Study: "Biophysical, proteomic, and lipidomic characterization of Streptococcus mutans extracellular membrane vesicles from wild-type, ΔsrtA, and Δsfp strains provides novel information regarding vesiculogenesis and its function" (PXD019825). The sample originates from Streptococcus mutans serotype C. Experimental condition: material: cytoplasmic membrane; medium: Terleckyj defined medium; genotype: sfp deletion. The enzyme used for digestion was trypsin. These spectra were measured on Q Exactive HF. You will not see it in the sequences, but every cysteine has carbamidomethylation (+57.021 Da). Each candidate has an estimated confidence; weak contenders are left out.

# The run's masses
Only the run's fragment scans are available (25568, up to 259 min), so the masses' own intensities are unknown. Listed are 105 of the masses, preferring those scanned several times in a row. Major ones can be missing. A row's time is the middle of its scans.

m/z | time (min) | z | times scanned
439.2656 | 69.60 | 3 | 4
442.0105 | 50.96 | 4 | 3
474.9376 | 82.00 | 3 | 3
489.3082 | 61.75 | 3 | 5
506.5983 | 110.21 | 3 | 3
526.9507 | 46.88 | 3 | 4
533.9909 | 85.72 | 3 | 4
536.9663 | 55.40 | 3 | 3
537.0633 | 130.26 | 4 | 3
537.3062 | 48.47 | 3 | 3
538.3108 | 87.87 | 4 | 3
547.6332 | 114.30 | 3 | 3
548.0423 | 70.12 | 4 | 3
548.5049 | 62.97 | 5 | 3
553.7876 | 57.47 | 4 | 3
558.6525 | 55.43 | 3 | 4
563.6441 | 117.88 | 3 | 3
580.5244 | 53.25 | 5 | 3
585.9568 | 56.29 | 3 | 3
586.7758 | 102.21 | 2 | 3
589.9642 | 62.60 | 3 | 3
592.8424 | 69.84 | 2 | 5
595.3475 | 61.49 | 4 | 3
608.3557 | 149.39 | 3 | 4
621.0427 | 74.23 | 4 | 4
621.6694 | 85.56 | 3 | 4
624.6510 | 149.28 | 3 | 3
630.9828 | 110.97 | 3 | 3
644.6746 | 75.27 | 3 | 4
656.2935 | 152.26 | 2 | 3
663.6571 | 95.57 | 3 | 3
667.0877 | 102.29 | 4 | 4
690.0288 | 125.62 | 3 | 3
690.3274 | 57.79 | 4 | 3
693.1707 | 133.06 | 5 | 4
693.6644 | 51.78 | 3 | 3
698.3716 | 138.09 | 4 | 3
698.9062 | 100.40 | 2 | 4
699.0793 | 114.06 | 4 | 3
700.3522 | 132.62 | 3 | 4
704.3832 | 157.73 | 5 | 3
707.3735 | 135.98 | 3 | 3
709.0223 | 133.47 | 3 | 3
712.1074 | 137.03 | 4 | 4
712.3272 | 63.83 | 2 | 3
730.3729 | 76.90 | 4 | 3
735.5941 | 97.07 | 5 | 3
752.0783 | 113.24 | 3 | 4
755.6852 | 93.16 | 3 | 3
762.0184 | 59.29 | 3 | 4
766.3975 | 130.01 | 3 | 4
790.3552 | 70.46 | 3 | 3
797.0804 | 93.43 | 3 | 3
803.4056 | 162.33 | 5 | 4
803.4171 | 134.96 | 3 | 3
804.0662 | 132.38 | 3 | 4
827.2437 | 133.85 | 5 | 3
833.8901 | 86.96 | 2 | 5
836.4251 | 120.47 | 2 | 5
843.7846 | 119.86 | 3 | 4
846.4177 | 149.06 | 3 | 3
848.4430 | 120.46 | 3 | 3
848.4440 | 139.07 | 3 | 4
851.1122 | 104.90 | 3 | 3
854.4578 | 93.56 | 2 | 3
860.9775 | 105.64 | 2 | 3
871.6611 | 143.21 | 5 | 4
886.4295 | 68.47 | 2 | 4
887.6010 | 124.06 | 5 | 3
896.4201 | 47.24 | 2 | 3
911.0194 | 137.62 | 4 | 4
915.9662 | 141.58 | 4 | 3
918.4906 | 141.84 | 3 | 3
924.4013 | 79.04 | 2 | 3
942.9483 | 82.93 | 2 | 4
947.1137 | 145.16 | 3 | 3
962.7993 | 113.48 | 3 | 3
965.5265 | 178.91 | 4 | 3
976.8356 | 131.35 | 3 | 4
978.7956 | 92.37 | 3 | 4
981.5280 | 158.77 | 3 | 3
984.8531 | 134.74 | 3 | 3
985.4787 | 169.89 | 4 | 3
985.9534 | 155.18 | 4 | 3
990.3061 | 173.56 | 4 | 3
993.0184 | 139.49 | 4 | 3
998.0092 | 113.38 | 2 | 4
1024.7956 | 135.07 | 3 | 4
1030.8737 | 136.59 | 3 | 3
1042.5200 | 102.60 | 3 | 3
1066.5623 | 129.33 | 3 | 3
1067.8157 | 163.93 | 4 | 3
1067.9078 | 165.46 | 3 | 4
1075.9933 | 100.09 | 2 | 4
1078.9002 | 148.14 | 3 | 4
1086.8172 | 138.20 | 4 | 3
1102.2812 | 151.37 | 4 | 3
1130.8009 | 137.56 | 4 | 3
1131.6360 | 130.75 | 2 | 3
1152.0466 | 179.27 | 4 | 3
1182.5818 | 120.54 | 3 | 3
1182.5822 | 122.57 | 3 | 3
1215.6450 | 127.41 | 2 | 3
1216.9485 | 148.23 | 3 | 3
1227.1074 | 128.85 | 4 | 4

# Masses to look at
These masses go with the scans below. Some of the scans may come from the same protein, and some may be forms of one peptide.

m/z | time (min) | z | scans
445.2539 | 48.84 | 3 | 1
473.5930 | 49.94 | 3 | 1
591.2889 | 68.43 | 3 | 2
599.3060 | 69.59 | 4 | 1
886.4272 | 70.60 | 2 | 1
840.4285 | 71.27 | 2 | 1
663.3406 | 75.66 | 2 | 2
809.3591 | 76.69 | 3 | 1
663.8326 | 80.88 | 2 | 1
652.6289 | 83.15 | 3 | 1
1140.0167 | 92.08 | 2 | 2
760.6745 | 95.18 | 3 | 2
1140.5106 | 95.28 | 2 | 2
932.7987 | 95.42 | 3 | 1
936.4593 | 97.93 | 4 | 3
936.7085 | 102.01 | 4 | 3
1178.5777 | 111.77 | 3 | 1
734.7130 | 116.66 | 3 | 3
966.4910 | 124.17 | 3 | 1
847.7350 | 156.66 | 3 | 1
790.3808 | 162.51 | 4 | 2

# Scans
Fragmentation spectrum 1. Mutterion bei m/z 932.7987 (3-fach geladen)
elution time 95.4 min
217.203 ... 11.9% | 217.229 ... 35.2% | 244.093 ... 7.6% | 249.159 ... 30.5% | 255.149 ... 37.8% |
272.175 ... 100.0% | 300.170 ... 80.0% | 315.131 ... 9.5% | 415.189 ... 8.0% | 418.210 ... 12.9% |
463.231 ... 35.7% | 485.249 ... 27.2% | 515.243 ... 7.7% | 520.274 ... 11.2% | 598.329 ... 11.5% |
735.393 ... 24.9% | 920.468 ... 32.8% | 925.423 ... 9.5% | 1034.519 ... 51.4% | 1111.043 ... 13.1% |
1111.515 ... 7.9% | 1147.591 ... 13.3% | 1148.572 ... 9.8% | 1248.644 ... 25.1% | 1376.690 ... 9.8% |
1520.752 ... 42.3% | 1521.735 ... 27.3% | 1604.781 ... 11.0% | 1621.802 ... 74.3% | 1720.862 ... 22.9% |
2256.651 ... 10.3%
Rank 1: WLYLGEDGAAVTGSQTINGQHLYFR (0.99)
Source protein: Glucosyltransferase-I (gtfB, P08987)
Assigned peaks:
272.175 → a2
300.170 → b2
1621.802 → y14
1034.519 → y8
1520.752 → y13
463.231 → b3
920.468 → y7
485.249 → y3
1248.644 → y10
735.393 → y5
1720.862 → y15
1147.591 → y9
1111.043 → y21++
598.329 → y4
1604.781 → y14-NH3
1376.690 → y11
315.131 → int(DGAA)
244.093 → int(DGA)

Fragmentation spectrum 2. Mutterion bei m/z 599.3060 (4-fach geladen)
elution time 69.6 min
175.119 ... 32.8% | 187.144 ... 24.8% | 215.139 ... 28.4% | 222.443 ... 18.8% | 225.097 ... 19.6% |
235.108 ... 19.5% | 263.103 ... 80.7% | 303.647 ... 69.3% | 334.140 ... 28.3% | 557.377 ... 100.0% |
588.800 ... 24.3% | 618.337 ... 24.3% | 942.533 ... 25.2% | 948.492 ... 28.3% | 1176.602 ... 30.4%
Rank 1: FDAVLTDNGATIVESKDWEKR (0.90)
Source protein: Small ribosomal subunit protein bS6 (rpsF, Q8DSD7)
Assigned peaks:
263.103 → b2
175.119 → y1
1176.602 → y9
215.139 → int(LT)
334.140 → b3
948.492 → y7
187.144 → int(LT-CO)
588.800 → y9++
618.337 → y4
235.108 → a2

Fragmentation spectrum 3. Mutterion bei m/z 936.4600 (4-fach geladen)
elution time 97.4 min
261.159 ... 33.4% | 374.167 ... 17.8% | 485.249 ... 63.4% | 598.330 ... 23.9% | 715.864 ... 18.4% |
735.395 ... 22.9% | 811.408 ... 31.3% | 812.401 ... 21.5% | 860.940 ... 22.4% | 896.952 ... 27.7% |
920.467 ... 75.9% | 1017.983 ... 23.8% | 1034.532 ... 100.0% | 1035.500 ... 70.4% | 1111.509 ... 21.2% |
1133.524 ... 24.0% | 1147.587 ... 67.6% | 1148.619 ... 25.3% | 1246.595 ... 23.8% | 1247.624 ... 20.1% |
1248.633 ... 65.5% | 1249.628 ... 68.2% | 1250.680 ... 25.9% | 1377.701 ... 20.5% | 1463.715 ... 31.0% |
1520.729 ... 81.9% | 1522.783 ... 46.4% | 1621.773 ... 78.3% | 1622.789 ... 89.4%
Relative to scan 1, the neutral mass is about 946.44 Da heavier. The peaks in common include that scan's y3, y4, y5, y7, y8, y9 and y10. Shifted by that mass: scan 1's b2 to 1246.595 (b10 here).
Rank 1: FIENEEGKWLYLGEDGAAVTGSQTINGQHLYFR (0.90)
Source protein: Glucosyltransferase-I (gtfB, P08987)
Assigned peaks:
1034.532 → y8
920.467 → y7
1249.628 → y10 isotope
1147.587 → y9
1248.633 → y10
485.249 → y3
1522.783 → b12
261.159 → b2
811.408 → y14++
1463.715 → y12
1133.524 → b9
598.330 → y4
1246.595 → b10
1017.983 → y19++
735.395 → y5
860.940 → y15++
374.167 → int(TGSQ)

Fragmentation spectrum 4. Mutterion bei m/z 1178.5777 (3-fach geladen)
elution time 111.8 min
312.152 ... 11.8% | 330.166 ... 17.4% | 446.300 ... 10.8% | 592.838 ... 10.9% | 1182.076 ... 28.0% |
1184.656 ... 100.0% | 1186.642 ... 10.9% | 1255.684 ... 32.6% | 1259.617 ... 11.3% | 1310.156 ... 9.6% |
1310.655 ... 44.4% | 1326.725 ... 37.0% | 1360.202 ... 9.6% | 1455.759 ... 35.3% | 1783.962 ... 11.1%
Rank 1: ITDANGNEVTGVSVDN[Deamidated]YTNLEAAPQEIRDVLSK (0.55); ITDANGNEVTGVSVDNYTN[Deamidated]LEAAPQEIRDVLSK (0.25)
The site of the modification is ambiguous.
Source protein: Major cell-surface adhesin PAc (pac, P11657) (or a close relative), if the peptide is right
Assigned peaks for the first candidate:
1184.656 → y10
1310.655 → y24++
1326.725 → y12
1455.759 → y13
1255.684 → y11
1182.076 → y21++
330.166 → b3
312.152 → b3-H2O
1783.962 → y16
592.838 → y10++
446.300 → y4
1360.202 → y25++

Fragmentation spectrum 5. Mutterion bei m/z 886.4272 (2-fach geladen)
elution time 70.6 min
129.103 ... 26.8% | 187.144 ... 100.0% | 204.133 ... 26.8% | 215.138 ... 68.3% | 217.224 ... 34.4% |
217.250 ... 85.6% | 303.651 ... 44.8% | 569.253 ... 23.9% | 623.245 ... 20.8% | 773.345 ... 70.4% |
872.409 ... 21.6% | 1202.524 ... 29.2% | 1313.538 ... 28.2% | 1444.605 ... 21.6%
Rank 1: TLLNQDSQVGFSYDGK (0.90)
Source protein: Glucosyltransferase-I (gtfB, P08987)
Assigned peaks:
187.144 → a2
773.345 → y7
215.138 → b2
1202.524 → y11
129.103 → y1-H2O
204.133 → y2
569.253 → y5
872.409 → y8

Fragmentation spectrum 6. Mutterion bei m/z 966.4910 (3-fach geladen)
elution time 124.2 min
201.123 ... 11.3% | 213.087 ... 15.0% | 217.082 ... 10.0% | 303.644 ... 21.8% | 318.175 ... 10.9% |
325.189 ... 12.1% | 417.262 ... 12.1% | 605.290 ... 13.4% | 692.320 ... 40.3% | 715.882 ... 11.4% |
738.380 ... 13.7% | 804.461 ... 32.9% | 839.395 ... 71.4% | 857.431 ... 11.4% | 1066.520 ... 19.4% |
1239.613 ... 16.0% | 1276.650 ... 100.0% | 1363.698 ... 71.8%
Rank 1: none found
Several fragments fit a peptide of similar m/z: ENKGDLVTVAETYISPINLFSGTENGK (3+, m/z 966.16): y3 318.175, y6 605.290, y7 692.320, y8 839.395, b8 857.431, y10 1066.520, y12 1276.650

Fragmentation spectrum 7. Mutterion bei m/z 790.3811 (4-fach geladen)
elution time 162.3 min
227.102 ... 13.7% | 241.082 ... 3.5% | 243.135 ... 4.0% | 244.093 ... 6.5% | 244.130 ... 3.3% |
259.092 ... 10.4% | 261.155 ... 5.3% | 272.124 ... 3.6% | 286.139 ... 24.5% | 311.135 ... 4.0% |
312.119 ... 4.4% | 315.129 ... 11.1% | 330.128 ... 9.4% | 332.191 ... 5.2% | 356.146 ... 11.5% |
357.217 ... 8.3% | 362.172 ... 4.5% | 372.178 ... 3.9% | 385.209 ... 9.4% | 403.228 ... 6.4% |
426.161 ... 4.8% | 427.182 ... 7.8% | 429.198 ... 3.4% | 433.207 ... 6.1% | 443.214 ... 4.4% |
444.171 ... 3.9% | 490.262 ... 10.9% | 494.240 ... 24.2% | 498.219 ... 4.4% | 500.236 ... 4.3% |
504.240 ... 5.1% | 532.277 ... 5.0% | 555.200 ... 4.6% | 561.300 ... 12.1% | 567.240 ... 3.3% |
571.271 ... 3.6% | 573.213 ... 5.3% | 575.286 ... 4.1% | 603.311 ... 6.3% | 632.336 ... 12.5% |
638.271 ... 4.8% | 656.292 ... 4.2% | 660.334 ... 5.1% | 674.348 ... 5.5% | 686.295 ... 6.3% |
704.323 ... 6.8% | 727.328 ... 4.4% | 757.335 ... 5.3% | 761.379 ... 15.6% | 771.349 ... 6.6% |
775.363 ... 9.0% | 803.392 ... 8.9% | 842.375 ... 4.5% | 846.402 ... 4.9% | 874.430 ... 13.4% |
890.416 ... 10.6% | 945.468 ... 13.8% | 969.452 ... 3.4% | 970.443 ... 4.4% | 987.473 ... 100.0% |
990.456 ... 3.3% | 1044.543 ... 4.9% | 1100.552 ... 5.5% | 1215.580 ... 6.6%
Rank 1: unknown

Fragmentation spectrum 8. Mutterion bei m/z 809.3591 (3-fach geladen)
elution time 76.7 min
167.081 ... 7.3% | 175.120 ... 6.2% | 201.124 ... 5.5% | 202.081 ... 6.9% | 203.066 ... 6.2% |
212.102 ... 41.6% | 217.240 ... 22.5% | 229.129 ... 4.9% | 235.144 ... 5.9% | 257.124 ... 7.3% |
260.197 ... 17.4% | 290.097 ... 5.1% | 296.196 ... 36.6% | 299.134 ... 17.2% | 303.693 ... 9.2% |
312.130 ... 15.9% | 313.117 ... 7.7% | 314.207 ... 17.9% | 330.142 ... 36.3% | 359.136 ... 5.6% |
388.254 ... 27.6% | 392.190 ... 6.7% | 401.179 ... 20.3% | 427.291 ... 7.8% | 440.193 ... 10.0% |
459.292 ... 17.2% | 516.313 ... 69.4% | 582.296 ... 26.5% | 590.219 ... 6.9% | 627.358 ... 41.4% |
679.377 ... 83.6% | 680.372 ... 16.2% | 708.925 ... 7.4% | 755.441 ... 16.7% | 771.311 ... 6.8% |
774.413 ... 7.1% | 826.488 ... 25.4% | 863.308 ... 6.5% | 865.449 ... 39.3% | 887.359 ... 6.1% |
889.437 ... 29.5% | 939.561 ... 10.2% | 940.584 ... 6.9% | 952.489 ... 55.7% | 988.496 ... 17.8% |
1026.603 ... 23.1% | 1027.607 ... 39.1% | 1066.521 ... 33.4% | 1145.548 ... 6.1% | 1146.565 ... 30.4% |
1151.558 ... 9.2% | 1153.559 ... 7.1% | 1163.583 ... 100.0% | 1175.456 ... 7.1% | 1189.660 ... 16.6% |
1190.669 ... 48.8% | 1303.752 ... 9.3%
Rank 1: NSQAGSGWDSSDAPNSWYGAGAIK (0.99)
Source protein: Major cell-surface adhesin PAc (pac, P11657)
Assigned peaks:
1163.583 → y11
679.377 → y7
516.313 → y6
952.489 → y9
212.102 → int(PN)
865.449 → y8
330.142 → b3
1066.521 → y10
1146.565 → y11-NH3
388.254 → y4
582.296 → y11++
401.179 → b4
314.207 → y3-NH3
260.197 → y2
299.134 → int(PNS)
459.292 → y5
312.130 → b3-H2O
440.193 → b5-H2O
313.117 → b3-NH3
257.124 → int(QAG)
202.081 → b2
771.311 → b8-NH3
203.066 → int(DS)
359.136 → int(GWD)
290.097 → int(DSS)
Likely interfering peptide: LSLLYSLAKPLNQR (2+, m/z 808.48): y1 175.120, b2 201.124, b4 427.291, y5 627.358, y7 826.488, y9 1026.603, y10 1189.660

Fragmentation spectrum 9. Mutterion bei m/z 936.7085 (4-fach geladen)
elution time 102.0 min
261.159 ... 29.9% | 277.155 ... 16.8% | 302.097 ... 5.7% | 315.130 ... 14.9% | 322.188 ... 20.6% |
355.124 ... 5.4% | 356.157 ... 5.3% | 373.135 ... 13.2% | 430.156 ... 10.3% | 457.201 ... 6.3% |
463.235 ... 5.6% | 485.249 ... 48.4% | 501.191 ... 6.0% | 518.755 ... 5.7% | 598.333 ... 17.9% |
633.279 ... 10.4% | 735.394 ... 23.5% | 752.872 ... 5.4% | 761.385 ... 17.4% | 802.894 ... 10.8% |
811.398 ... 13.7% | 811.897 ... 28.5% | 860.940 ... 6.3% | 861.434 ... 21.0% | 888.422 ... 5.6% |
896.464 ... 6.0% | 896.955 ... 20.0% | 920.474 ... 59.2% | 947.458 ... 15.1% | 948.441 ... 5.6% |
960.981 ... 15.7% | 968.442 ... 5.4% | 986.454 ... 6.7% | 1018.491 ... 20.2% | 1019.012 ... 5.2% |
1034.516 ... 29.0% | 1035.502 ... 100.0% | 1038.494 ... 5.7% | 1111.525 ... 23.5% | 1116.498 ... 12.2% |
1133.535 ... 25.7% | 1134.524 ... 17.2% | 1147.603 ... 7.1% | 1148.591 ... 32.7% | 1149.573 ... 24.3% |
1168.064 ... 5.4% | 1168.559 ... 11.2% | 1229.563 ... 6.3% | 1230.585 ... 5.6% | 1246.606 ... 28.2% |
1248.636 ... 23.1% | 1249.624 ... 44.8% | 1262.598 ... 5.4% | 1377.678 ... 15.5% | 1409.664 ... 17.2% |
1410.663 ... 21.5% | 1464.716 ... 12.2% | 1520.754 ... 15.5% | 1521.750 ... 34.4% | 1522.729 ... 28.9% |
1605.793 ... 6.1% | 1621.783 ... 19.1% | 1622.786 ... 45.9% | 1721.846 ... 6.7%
Against scan 3, the neutral mass is about 0.99 Da heavier. Recurring here: that scan's b2, b9, b10, y3, y4, y5 and y7. Moved by the same mass, divided by the ion's charge: that scan's y9 to 1148.591, y10 to 1249.624, y12 to 1464.716, y14++ to 811.897, y15++ to 861.434.
Rank 1: FIENEEGKWLYLGEDGAAVTGSQTIN[Deamidated]GQHLYFR (0.95)
Source protein: Glucosyltransferase-I (gtfB, P08987)
Assigned peaks:
1035.502 → y8
920.474 → y7
485.249 → y3
1622.786 → y14
1249.624 → y10
1521.750 → y13
1148.591 → y9
261.159 → b2
1522.729 → b12
811.897 → y14++
1246.606 → b10
1133.535 → b9
735.394 → y5
1111.525 → y21++
1410.663 → b11 isotope
861.434 → y15++
322.188 → y2
1018.491 → y19++
896.955 → y16++
1621.783 → b30-NH3++
598.333 → y4
761.385 → y13++
1409.664 → b11
277.155 → int(LY)
960.981 → y18++
1377.678 → y11
947.458 → b8
315.130 → int(DGAA)
373.135 → int(ENE)
1116.498 → b9-NH3
1464.716 → y12
1168.559 → y22++ isotope
802.894 → y14-H2O++
633.279 → b5
430.156 → int(NEEG)
1721.846 → y15
1229.563 → b10-NH3
1605.793 → y14-NH3
302.097 → int(GED)
888.422 → y16-NH3++
463.235 → int(WLY)
355.124 → int(ENE-H2O)
752.872 → b12-H2O++
1168.064 → y22++

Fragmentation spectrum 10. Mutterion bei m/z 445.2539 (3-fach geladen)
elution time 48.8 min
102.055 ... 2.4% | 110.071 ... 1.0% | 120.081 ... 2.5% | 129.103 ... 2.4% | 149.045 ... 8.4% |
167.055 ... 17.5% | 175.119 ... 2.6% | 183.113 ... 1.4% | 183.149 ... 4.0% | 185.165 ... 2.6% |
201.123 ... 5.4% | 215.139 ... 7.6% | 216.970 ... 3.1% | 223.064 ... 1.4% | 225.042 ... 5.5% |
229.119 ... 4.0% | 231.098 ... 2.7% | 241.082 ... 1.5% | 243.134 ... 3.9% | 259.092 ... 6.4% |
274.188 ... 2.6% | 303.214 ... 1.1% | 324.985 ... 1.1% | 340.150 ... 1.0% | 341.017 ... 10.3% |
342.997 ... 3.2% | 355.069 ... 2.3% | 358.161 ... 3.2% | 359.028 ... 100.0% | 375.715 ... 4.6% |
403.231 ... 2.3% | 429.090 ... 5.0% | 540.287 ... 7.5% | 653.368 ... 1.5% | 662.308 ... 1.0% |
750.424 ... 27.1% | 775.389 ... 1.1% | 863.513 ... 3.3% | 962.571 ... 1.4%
Rank 1: IEEVLPIHEVR (0.99)
Source protein: Trk system potassium uptake protein TrkA (IGS65_000920, A0AAX1K2S7)
Assigned peaks:
750.424 → y6
215.139 → a2
540.287 → y4
375.715 → y6++
243.134 → b2
863.513 → y7
358.161 → int(EEV)
274.188 → y2
175.119 → y1
102.055 → immonium E
403.231 → y3
653.368 → y5
962.571 → y8
340.150 → int(EEV-H2O)
110.071 → immonium H

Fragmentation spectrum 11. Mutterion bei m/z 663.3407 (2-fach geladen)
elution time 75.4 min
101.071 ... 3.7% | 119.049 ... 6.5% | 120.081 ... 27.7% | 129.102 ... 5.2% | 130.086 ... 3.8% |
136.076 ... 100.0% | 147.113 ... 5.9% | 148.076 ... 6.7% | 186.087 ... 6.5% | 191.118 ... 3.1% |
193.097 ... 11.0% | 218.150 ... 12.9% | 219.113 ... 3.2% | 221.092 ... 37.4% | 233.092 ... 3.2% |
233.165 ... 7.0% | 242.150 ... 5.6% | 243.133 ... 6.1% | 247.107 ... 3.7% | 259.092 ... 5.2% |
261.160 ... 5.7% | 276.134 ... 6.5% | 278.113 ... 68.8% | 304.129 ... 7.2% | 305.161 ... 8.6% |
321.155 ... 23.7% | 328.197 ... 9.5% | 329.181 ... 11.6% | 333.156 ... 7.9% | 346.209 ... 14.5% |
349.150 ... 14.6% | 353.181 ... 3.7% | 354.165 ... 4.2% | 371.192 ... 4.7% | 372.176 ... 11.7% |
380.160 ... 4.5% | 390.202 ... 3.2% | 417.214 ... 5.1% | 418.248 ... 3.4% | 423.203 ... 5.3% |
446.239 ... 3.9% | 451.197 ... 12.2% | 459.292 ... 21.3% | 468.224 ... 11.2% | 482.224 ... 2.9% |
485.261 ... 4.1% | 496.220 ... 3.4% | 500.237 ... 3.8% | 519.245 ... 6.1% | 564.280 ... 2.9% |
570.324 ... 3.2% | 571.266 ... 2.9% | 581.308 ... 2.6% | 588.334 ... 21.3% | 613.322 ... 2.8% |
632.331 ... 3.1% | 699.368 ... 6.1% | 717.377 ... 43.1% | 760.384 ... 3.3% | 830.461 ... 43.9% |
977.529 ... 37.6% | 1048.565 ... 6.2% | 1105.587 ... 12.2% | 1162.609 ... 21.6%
Rank 1: YGGAFLEELQAK (0.99)
Source protein: Glucosyltransferase-I (gtfB, P08987) (or a close relative)
Assigned peaks:
136.076 → immonium Y
278.113 → b3
830.461 → y7
717.377 → y6
977.529 → y8
221.092 → b2
120.081 → immonium F
321.155 → a4
1162.609 → y11
459.292 → y4
588.334 → y5
349.150 → b4
346.209 → y3
218.150 → y2
1105.587 → y10
372.176 → int(LEE)
329.181 → y3-NH3
468.224 → a5
193.097 → a2
328.197 → y3-H2O
333.156 → int(GGAF)
233.165 → int(FL-CO)
276.134 → int(GAF)
186.087 → int(GGA)
1048.565 → y9
699.368 → y6-H2O
243.133 → int(LE)
519.245 → int(FLEE)
147.113 → y1
261.160 → int(FL)
242.150 → int(LQ)
129.102 → y1-H2O
259.092 → int(EE)
371.192 → int(ELQ)
354.165 → int(LEE-H2O)
485.261 → int(LEEL)
130.086 → y1-NH3
500.237 → int(EELQ)
353.181 → int(ELQ-H2O)
101.071 → immonium Q
496.220 → b5
570.324 → y5-H2O
219.113 → int(AF)
390.202 → int(FLE)
191.118 → int(AF-CO)

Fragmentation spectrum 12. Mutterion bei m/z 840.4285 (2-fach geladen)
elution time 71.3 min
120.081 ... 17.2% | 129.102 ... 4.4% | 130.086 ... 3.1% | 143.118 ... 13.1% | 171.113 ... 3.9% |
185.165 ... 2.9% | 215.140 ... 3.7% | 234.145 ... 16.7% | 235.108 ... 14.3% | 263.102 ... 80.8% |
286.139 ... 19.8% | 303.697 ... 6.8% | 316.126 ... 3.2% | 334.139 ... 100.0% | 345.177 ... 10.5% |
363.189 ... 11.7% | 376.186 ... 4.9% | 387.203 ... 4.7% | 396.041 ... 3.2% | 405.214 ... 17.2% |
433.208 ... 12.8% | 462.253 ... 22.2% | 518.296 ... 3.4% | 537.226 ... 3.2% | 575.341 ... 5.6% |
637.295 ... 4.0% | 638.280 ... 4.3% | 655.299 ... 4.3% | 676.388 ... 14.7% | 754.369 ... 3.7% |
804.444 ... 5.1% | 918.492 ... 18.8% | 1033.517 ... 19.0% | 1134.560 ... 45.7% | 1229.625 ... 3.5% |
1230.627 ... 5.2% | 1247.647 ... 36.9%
Compared with scan 2, the neutral mass is about 714.35 Da lighter. The peaks in common include scan 2's b2 and b3. Moved by the same mass: that scan's y7 to 234.145 (y2 here), y9 to 462.253 (y4 here).
Rank 1: FDAVLTDNGATIVESK (0.99)
Source protein: Small ribosomal subunit protein bS6 (rpsF, Q8DSD7)
Assigned peaks:
334.139 → b3
263.102 → b2
1134.560 → y11
1247.647 → y12
462.253 → y4
286.139 → int(DAV)
1033.517 → y10
918.492 → y9
120.081 → immonium F
405.214 → a4
234.145 → y2
676.388 → y6
235.108 → a2
143.118 → int(AV-CO)
433.208 → b4
363.189 → y3
345.177 → y3-H2O
575.341 → y5
1230.627 → y12-NH3
804.444 → y8
129.102 → y1-H2O
171.113 → int(AV)
215.140 → int(LT)
1229.625 → y12-H2O
316.126 → b3-H2O
130.086 → y1-NH3

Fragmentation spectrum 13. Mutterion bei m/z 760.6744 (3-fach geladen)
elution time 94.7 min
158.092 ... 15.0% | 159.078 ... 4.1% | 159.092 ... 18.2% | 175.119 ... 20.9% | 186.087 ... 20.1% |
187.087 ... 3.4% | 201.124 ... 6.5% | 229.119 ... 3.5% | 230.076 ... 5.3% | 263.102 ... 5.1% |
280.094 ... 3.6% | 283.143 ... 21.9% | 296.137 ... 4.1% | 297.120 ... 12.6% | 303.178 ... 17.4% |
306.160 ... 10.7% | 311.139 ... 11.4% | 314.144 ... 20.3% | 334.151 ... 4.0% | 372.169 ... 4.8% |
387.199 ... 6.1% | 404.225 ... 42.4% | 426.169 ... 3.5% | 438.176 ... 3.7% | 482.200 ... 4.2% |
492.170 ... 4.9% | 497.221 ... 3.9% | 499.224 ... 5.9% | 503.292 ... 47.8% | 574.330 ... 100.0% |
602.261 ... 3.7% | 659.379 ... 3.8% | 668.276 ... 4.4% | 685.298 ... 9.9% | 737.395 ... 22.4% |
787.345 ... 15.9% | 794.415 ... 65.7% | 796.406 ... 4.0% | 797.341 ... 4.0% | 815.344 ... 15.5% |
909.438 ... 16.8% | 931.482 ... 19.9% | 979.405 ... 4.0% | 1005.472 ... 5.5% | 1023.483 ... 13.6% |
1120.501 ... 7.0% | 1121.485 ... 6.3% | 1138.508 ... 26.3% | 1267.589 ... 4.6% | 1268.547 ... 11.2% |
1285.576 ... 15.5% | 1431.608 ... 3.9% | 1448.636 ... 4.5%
Rank 1: NAQGQWFYFDNN[Deamidated]GYAVTGAR (0.99)
Source protein: Glucosyltransferase-I (gtfB, P08987)
Assigned peaks:
574.330 → y6
794.415 → y8
503.292 → y5
404.225 → y4
1138.508 → y11
737.395 → y7
283.143 → int(FY-CO)
175.119 → y1
314.144 → b3
186.087 → b2
159.092 → immonium W
303.178 → y3
909.438 → y9
1285.576 → y12
815.344 → b7-NH3
158.092 → a2
1023.483 → y10
297.120 → b3-NH3
311.139 → int(FY)
1268.547 → y12-NH3
685.298 → b6
1120.501 → y11-H2O
201.124 → int(VT)
1121.485 → y11-NH3
387.199 → y4-NH3
499.224 → b5
1005.472 → y10-H2O
230.076 → int(DN)
263.102 → int(FD)
492.170 → int(FDNN[Deamidated])
372.169 → int(GQW)
1448.636 → y13
668.276 → b6-NH3
482.200 → b5-NH3
296.137 → b3-H2O
497.221 → int(WFY)
1431.608 → y13-NH3

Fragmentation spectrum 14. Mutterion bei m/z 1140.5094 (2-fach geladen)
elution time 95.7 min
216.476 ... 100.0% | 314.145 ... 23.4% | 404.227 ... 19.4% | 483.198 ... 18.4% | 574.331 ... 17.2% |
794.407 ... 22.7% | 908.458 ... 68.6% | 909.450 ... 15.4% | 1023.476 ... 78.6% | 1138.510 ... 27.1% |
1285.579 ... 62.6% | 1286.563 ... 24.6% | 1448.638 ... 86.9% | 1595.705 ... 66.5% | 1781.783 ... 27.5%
Same neutral mass as scan 13, at another charge. A modification may sit on another residue here, which would move the fragments between the two sites. Shared peaks include scan 13's b3, y4, y6, y8, y10, y11, y12 and y13.
Rank 1: NAQGQWFYFDN[Deamidated]NGYAVTGAR (0.55); NAQGQWFYFDNN[Deamidated]GYAVTGAR (0.40)
The site of the modification is ambiguous.
Source protein: Glucosyltransferase-I (gtfB, P08987)
Assigned peaks for the first candidate:
1448.638 → y13
1023.476 → y10
908.458 → y9
1595.705 → y14
1285.579 → y12
1781.783 → y15
1138.510 → y11
314.145 → b3
794.407 → y8
404.227 → y4
574.331 → y6

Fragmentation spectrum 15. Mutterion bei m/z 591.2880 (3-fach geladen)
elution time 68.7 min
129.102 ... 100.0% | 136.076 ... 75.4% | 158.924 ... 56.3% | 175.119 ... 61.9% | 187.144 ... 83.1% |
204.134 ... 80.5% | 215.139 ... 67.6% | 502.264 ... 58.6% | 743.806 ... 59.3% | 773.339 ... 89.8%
The same neutral mass as scan 5, at another charge, but 2 min earlier. Shared peaks include that scan's b2, y2 and y7.
Rank 1: TLLNQDSQVGFSYDGK (0.60)
Source protein: Glucosyltransferase-I (gtfB, P08987), if the peptide is right
Assigned peaks:
129.102 → y1-H2O
773.339 → y7
187.144 → a2
204.134 → y2
136.076 → immonium Y
215.139 → b2

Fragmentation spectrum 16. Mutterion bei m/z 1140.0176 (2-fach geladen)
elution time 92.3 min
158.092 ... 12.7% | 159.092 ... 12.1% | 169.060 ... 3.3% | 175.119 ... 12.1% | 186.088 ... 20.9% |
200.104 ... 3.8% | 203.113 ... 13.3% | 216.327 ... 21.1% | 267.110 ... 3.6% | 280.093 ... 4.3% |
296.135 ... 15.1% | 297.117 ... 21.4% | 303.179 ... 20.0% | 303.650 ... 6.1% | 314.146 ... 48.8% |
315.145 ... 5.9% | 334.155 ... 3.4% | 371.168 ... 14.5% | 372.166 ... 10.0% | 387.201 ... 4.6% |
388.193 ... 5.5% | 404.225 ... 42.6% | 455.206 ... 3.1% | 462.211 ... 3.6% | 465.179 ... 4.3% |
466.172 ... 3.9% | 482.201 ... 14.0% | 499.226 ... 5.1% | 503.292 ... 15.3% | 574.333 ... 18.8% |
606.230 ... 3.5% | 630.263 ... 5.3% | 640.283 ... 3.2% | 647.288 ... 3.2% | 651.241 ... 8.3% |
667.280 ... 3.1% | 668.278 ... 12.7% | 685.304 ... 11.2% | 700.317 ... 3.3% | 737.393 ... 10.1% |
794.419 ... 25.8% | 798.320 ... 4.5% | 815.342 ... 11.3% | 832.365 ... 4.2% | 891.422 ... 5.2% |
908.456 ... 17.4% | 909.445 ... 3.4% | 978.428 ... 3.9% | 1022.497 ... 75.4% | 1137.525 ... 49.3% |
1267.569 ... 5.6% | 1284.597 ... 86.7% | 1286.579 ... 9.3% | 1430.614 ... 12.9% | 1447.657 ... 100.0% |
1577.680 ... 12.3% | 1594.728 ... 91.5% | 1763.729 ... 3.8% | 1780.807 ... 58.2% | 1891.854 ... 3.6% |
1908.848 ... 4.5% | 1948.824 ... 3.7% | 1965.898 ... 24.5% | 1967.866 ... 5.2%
Against scan 13, this peptide measures about 0.98 Da lighter. Recurring here: scan 13's b6, y1, y3, y4, y5, y6, y7 and y8. Moved by the same mass: that scan's y9 to 908.456, y10 to 1022.497, y11 to 1137.525, y12 to 1284.597, y13 to 1447.657.
Rank 1: NAQGQWFYFDNNGYAVTGAR (0.99)
Source protein: Glucosyltransferase-I (gtfB, P08987)
Assigned peaks:
1447.657 → y13
1594.728 → y14
1284.597 → y12
1022.497 → y10
1780.807 → y15
1137.525 → y11
314.146 → b3
404.225 → y4
794.419 → y8
1965.898 → y17
297.117 → b3-NH3
186.088 → b2
303.179 → y3
574.333 → y6
908.456 → y9
503.292 → y5
296.135 → b3-H2O
371.168 → b4
482.201 → b5-NH3
158.092 → a2
668.278 → b6-NH3
175.119 → y1
159.092 → immonium W
815.342 → b7-NH3
685.304 → b6
737.393 → y7
372.166 → int(GQW)
315.145 → int(QW)
1267.569 → y12-NH3
891.422 → y9-NH3
499.226 → b5
387.201 → y4-NH3
1908.848 → y16
832.365 → b7
200.104 → int(AQ)
462.211 → int(QWF)
1891.854 → y16-NH3
334.155 → int(WF)
169.060 → b2-NH3

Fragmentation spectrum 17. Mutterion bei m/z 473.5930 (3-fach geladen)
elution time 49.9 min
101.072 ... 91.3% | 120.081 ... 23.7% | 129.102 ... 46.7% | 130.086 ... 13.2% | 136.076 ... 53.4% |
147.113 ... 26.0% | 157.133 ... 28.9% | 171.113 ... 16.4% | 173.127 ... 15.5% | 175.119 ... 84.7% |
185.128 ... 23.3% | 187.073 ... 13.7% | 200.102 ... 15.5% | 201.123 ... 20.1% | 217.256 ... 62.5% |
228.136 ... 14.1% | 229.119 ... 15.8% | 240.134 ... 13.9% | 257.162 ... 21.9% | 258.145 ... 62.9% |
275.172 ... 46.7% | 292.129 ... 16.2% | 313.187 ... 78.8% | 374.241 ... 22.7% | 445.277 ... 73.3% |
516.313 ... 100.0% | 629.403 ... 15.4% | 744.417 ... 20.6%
Rank 1: LAQYQADLAAVQK (0.99)
Source protein: Major cell-surface adhesin PAc (pac, P11657) (or a close relative)
Assigned peaks:
516.313 → y5
101.072 → immonium Q
313.187 → b3
445.277 → y4
258.145 → y2-NH3
136.076 → immonium Y
129.102 → y1-H2O
275.172 → y2
157.133 → a2
147.113 → y1
185.128 → b2
374.241 → y3
257.162 → y2-H2O
201.123 → int(DL-CO)
171.113 → int(AV)
292.129 → int(QY)
229.119 → int(DL)
200.102 → int(AQ)
629.403 → y6
228.136 → int(VQ)
187.073 → int(AD)
130.086 → y1-NH3

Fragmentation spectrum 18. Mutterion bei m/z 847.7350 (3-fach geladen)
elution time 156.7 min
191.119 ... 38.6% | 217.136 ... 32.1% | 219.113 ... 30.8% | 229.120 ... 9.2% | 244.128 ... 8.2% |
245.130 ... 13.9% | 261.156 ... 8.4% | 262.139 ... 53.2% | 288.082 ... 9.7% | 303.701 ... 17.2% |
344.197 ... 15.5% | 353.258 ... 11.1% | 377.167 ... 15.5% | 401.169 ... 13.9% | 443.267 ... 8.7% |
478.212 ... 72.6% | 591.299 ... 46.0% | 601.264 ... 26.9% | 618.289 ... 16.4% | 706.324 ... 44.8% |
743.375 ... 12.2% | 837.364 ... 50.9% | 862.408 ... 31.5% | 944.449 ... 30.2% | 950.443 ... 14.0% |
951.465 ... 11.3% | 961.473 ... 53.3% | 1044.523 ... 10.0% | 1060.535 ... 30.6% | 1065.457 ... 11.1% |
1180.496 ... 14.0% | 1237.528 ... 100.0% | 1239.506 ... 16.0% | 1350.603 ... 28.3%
Rank 1: AFVGNEPFVVMLGDDLMDITDDK (0.99)
Source protein: UTP--glucose-1-phosphate uridylyltransferase (gluA, O66123)
Assigned peaks:
1237.528 → y11
478.212 → y4
961.473 → b9
262.139 → y2
837.364 → y7
591.299 → y5
706.324 → y6
191.119 → a2
862.408 → b8
219.113 → b2
1060.535 → b10
944.449 → b9-NH3
1350.603 → y12
601.264 → b6-NH3
618.289 → b6
344.197 → int(PFV)
377.167 → y3
1180.496 → y10
950.443 → y8
401.169 → int(LGDD)
245.130 → int(PF)
1065.457 → y9
288.082 → int(GDD)
229.120 → int(DL)
443.267 → int(PFVV)
244.128 → y2-H2O

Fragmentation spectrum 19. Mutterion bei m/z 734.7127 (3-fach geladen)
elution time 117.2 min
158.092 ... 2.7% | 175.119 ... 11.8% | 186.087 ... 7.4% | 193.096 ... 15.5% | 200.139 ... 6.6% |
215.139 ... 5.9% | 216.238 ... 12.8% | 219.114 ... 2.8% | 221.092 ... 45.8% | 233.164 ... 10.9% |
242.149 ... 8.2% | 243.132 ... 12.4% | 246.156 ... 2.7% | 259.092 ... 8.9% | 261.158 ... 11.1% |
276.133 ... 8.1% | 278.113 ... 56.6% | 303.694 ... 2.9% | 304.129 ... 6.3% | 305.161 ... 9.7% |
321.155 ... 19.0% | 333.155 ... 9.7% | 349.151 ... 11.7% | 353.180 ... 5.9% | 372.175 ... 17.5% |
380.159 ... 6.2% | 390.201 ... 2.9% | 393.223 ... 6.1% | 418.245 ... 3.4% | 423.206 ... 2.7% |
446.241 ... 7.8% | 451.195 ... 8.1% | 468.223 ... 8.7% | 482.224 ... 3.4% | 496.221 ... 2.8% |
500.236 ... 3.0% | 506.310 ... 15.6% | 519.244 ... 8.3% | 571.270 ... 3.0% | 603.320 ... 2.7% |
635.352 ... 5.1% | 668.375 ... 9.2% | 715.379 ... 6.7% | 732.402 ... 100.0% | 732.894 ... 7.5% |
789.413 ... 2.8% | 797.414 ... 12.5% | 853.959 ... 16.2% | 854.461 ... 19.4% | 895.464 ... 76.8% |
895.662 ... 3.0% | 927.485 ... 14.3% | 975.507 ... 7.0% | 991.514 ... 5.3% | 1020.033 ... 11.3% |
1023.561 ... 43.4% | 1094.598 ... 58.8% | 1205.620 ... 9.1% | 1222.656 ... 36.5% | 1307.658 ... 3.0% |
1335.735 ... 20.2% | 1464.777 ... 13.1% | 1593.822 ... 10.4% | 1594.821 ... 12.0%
Compared with scan 11, this peptide measures about 876.45 Da heavier. Recurring here: scan 11's b2, b3, b4 and b5. Moved by the same mass: that scan's y1 to 1023.561 (y8 here), y2 to 1094.598 (y9 here), y3 to 1222.656 (y10 here), y4 to 1335.735 (y11 here), y5 to 1464.777 (y12 here).
Rank 1: YGGAFLEELQAKYPELFAR (0.99)
Source protein: Glucosyltransferase-I (gtfB, P08987) (or a close relative)
Assigned peaks:
732.402 → y6
895.464 → y7
1094.598 → y9
278.113 → b3
221.092 → b2
1023.561 → y8
1222.656 → y10
1335.735 → y11
854.461 → y14++ isotope
321.155 → a4
372.175 → int(LEE)
853.959 → y14++
506.310 → y4
193.096 → a2
927.485 → y15++
1464.777 → y12
797.414 → y13++
243.132 → int(LE)
1594.821 → y13 isotope
175.119 → y1
349.151 → b4
1020.033 → y18++
261.158 → int(FL)
233.164 → int(FL-CO)
1593.822 → y13
333.155 → int(GGAF)
668.375 → y11++
1205.620 → y10-NH3
259.092 → int(EE)
468.223 → a5
519.244 → int(FLEE)
242.149 → int(LQ)
276.133 → int(GAF)
732.894 → y12++
186.087 → int(GGA)
715.379 → y6-NH3
200.139 → int(AK)
393.223 → y3
215.139 → int(LE-CO)
991.514 → y17++
635.352 → y5
1307.658 → b12
500.236 → int(EELQ)
390.201 → int(FLE)
496.221 → b5
219.114 → int(AF)
246.156 → y2
158.092 → y1-NH3
603.320 → y10-NH3++

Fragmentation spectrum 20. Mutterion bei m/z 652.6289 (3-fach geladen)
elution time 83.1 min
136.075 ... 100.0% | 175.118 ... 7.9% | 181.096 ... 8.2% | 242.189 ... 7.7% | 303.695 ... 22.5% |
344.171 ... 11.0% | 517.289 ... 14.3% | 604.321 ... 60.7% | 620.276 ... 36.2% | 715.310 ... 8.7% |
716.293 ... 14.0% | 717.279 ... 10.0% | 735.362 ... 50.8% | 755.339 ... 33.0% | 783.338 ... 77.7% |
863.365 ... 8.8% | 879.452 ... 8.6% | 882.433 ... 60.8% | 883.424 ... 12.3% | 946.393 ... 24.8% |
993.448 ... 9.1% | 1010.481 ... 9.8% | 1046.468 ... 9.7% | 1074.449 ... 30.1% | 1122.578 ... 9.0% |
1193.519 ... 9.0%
Rank 1: RYENGYYQFMSGVWR (0.90)
Source protein: Glucosyltransferase-I (gtfB, P08987)
Assigned peaks:
136.075 → immonium Y
783.338 → b6
882.433 → y7
604.321 → y5
735.362 → y6
620.276 → b5
755.339 → a6
1074.449 → b8
946.393 → b7
517.289 → y4
344.171 → y2-NH3
1010.481 → y8
1046.468 → a8
993.448 → y8-NH3
175.118 → y1

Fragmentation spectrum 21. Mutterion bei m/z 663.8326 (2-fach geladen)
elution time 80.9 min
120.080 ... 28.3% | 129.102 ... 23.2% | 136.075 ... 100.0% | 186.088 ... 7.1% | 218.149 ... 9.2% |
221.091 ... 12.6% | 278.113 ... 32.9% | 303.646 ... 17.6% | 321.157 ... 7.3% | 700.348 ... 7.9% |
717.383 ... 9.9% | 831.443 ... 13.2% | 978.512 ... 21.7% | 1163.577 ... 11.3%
Relative to scan 11, the neutral mass is about 0.98 Da heavier. Shared peaks include scan 11's b2, b3 and y2. Moved by the same mass: that scan's y7 to 831.443, y8 to 978.512.
Rank 1: YGGAFLEELQ[Deamidated]AK (0.90)
Source protein: Glucosyltransferase-I (gtfB, P08987) (or a close relative)
Assigned peaks:
136.075 → immonium Y
278.113 → b3
120.080 → immonium F
129.102 → y1-H2O
978.512 → y8
831.443 → y7
221.091 → b2
218.149 → y2
700.348 → y6-H2O
186.088 → int(GGA)

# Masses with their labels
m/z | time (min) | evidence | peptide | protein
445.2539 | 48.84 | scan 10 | IEEVLPIHEVR | Trk system potassium uptake protein TrkA (A0AAX1K2S7)
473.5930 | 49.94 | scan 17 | LAQYQADLAAVQK | pac (or a close relative)
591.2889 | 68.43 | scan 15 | TLLNQDSQVGFSYDGK (uncertain) | gtfB, if the peptide is right
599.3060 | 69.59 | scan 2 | FDAVLTDNGATIVESKDWEKR | rpsF
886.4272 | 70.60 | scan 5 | TLLNQDSQVGFSYDGK | gtfB
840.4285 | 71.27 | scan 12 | FDAVLTDNGATIVESK | rpsF
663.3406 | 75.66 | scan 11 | YGGAFLEELQAK | gtfB (or a close relative)
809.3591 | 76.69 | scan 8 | NSQAGSGWDSSDAPNSWYGAGAIK | pac
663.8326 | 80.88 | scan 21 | YGGAFLEELQ[Deamidated]AK | gtfB (or a close relative)
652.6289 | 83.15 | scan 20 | RYENGYYQFMSGVWR | gtfB
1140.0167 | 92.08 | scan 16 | NAQGQWFYFDNNGYAVTGAR | gtfB
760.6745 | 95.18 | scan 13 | NAQGQWFYFDNN[Deamidated]GYAVTGAR | gtfB
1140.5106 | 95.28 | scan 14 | NAQGQWFYFDN[Deamidated]NGYAVTGAR (site uncertain) | gtfB
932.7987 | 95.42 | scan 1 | WLYLGEDGAAVTGSQTINGQHLYFR | gtfB
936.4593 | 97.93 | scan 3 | FIENEEGKWLYLGEDGAAVTGSQTINGQHLYFR | gtfB
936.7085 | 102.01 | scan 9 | FIENEEGKWLYLGEDGAAVTGSQTIN[Deamidated]GQHLYFR | gtfB
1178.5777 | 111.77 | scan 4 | ITDANGNEVTGVSVDN[Deamidated]YTNLEAAPQEIRDVLSK (uncertain) | pac (or a close relative), if the peptide is right
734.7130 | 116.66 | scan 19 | YGGAFLEELQAKYPELFAR | gtfB (or a close relative)
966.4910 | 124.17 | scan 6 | no label | -
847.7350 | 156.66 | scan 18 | AFVGNEPFVVMLGDDLMDITDDK | gluA
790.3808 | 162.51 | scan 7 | no label | -

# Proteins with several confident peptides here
- Scans 1, 3, 5, 9, 11, 13, 14, 16, 19, 20 and 21: 7 peptides of Glucosyltransferase-I (gtfB, P08987). These scans cover residues 981-999, 1059-1074, 1148-1162, 1217-1249 and 1285-1304 of its 1476 residues. 2 of the peptides could also come from a close relative. Scan 15 may belong here too.
- Scans 2 and 12: 2 peptides of Small ribosomal subunit protein bS6 (rpsF, Q8DSD7). These scans cover residues 26-46 of its 96 residues.
- Scans 8 and 17: 2 peptides of Major cell-surface adhesin PAc (pac, P11657). These scans cover residues 206-218 and 751-774 of its 1565 residues. 1 of the peptides could also come from a close relative. Scan 4 may belong here too.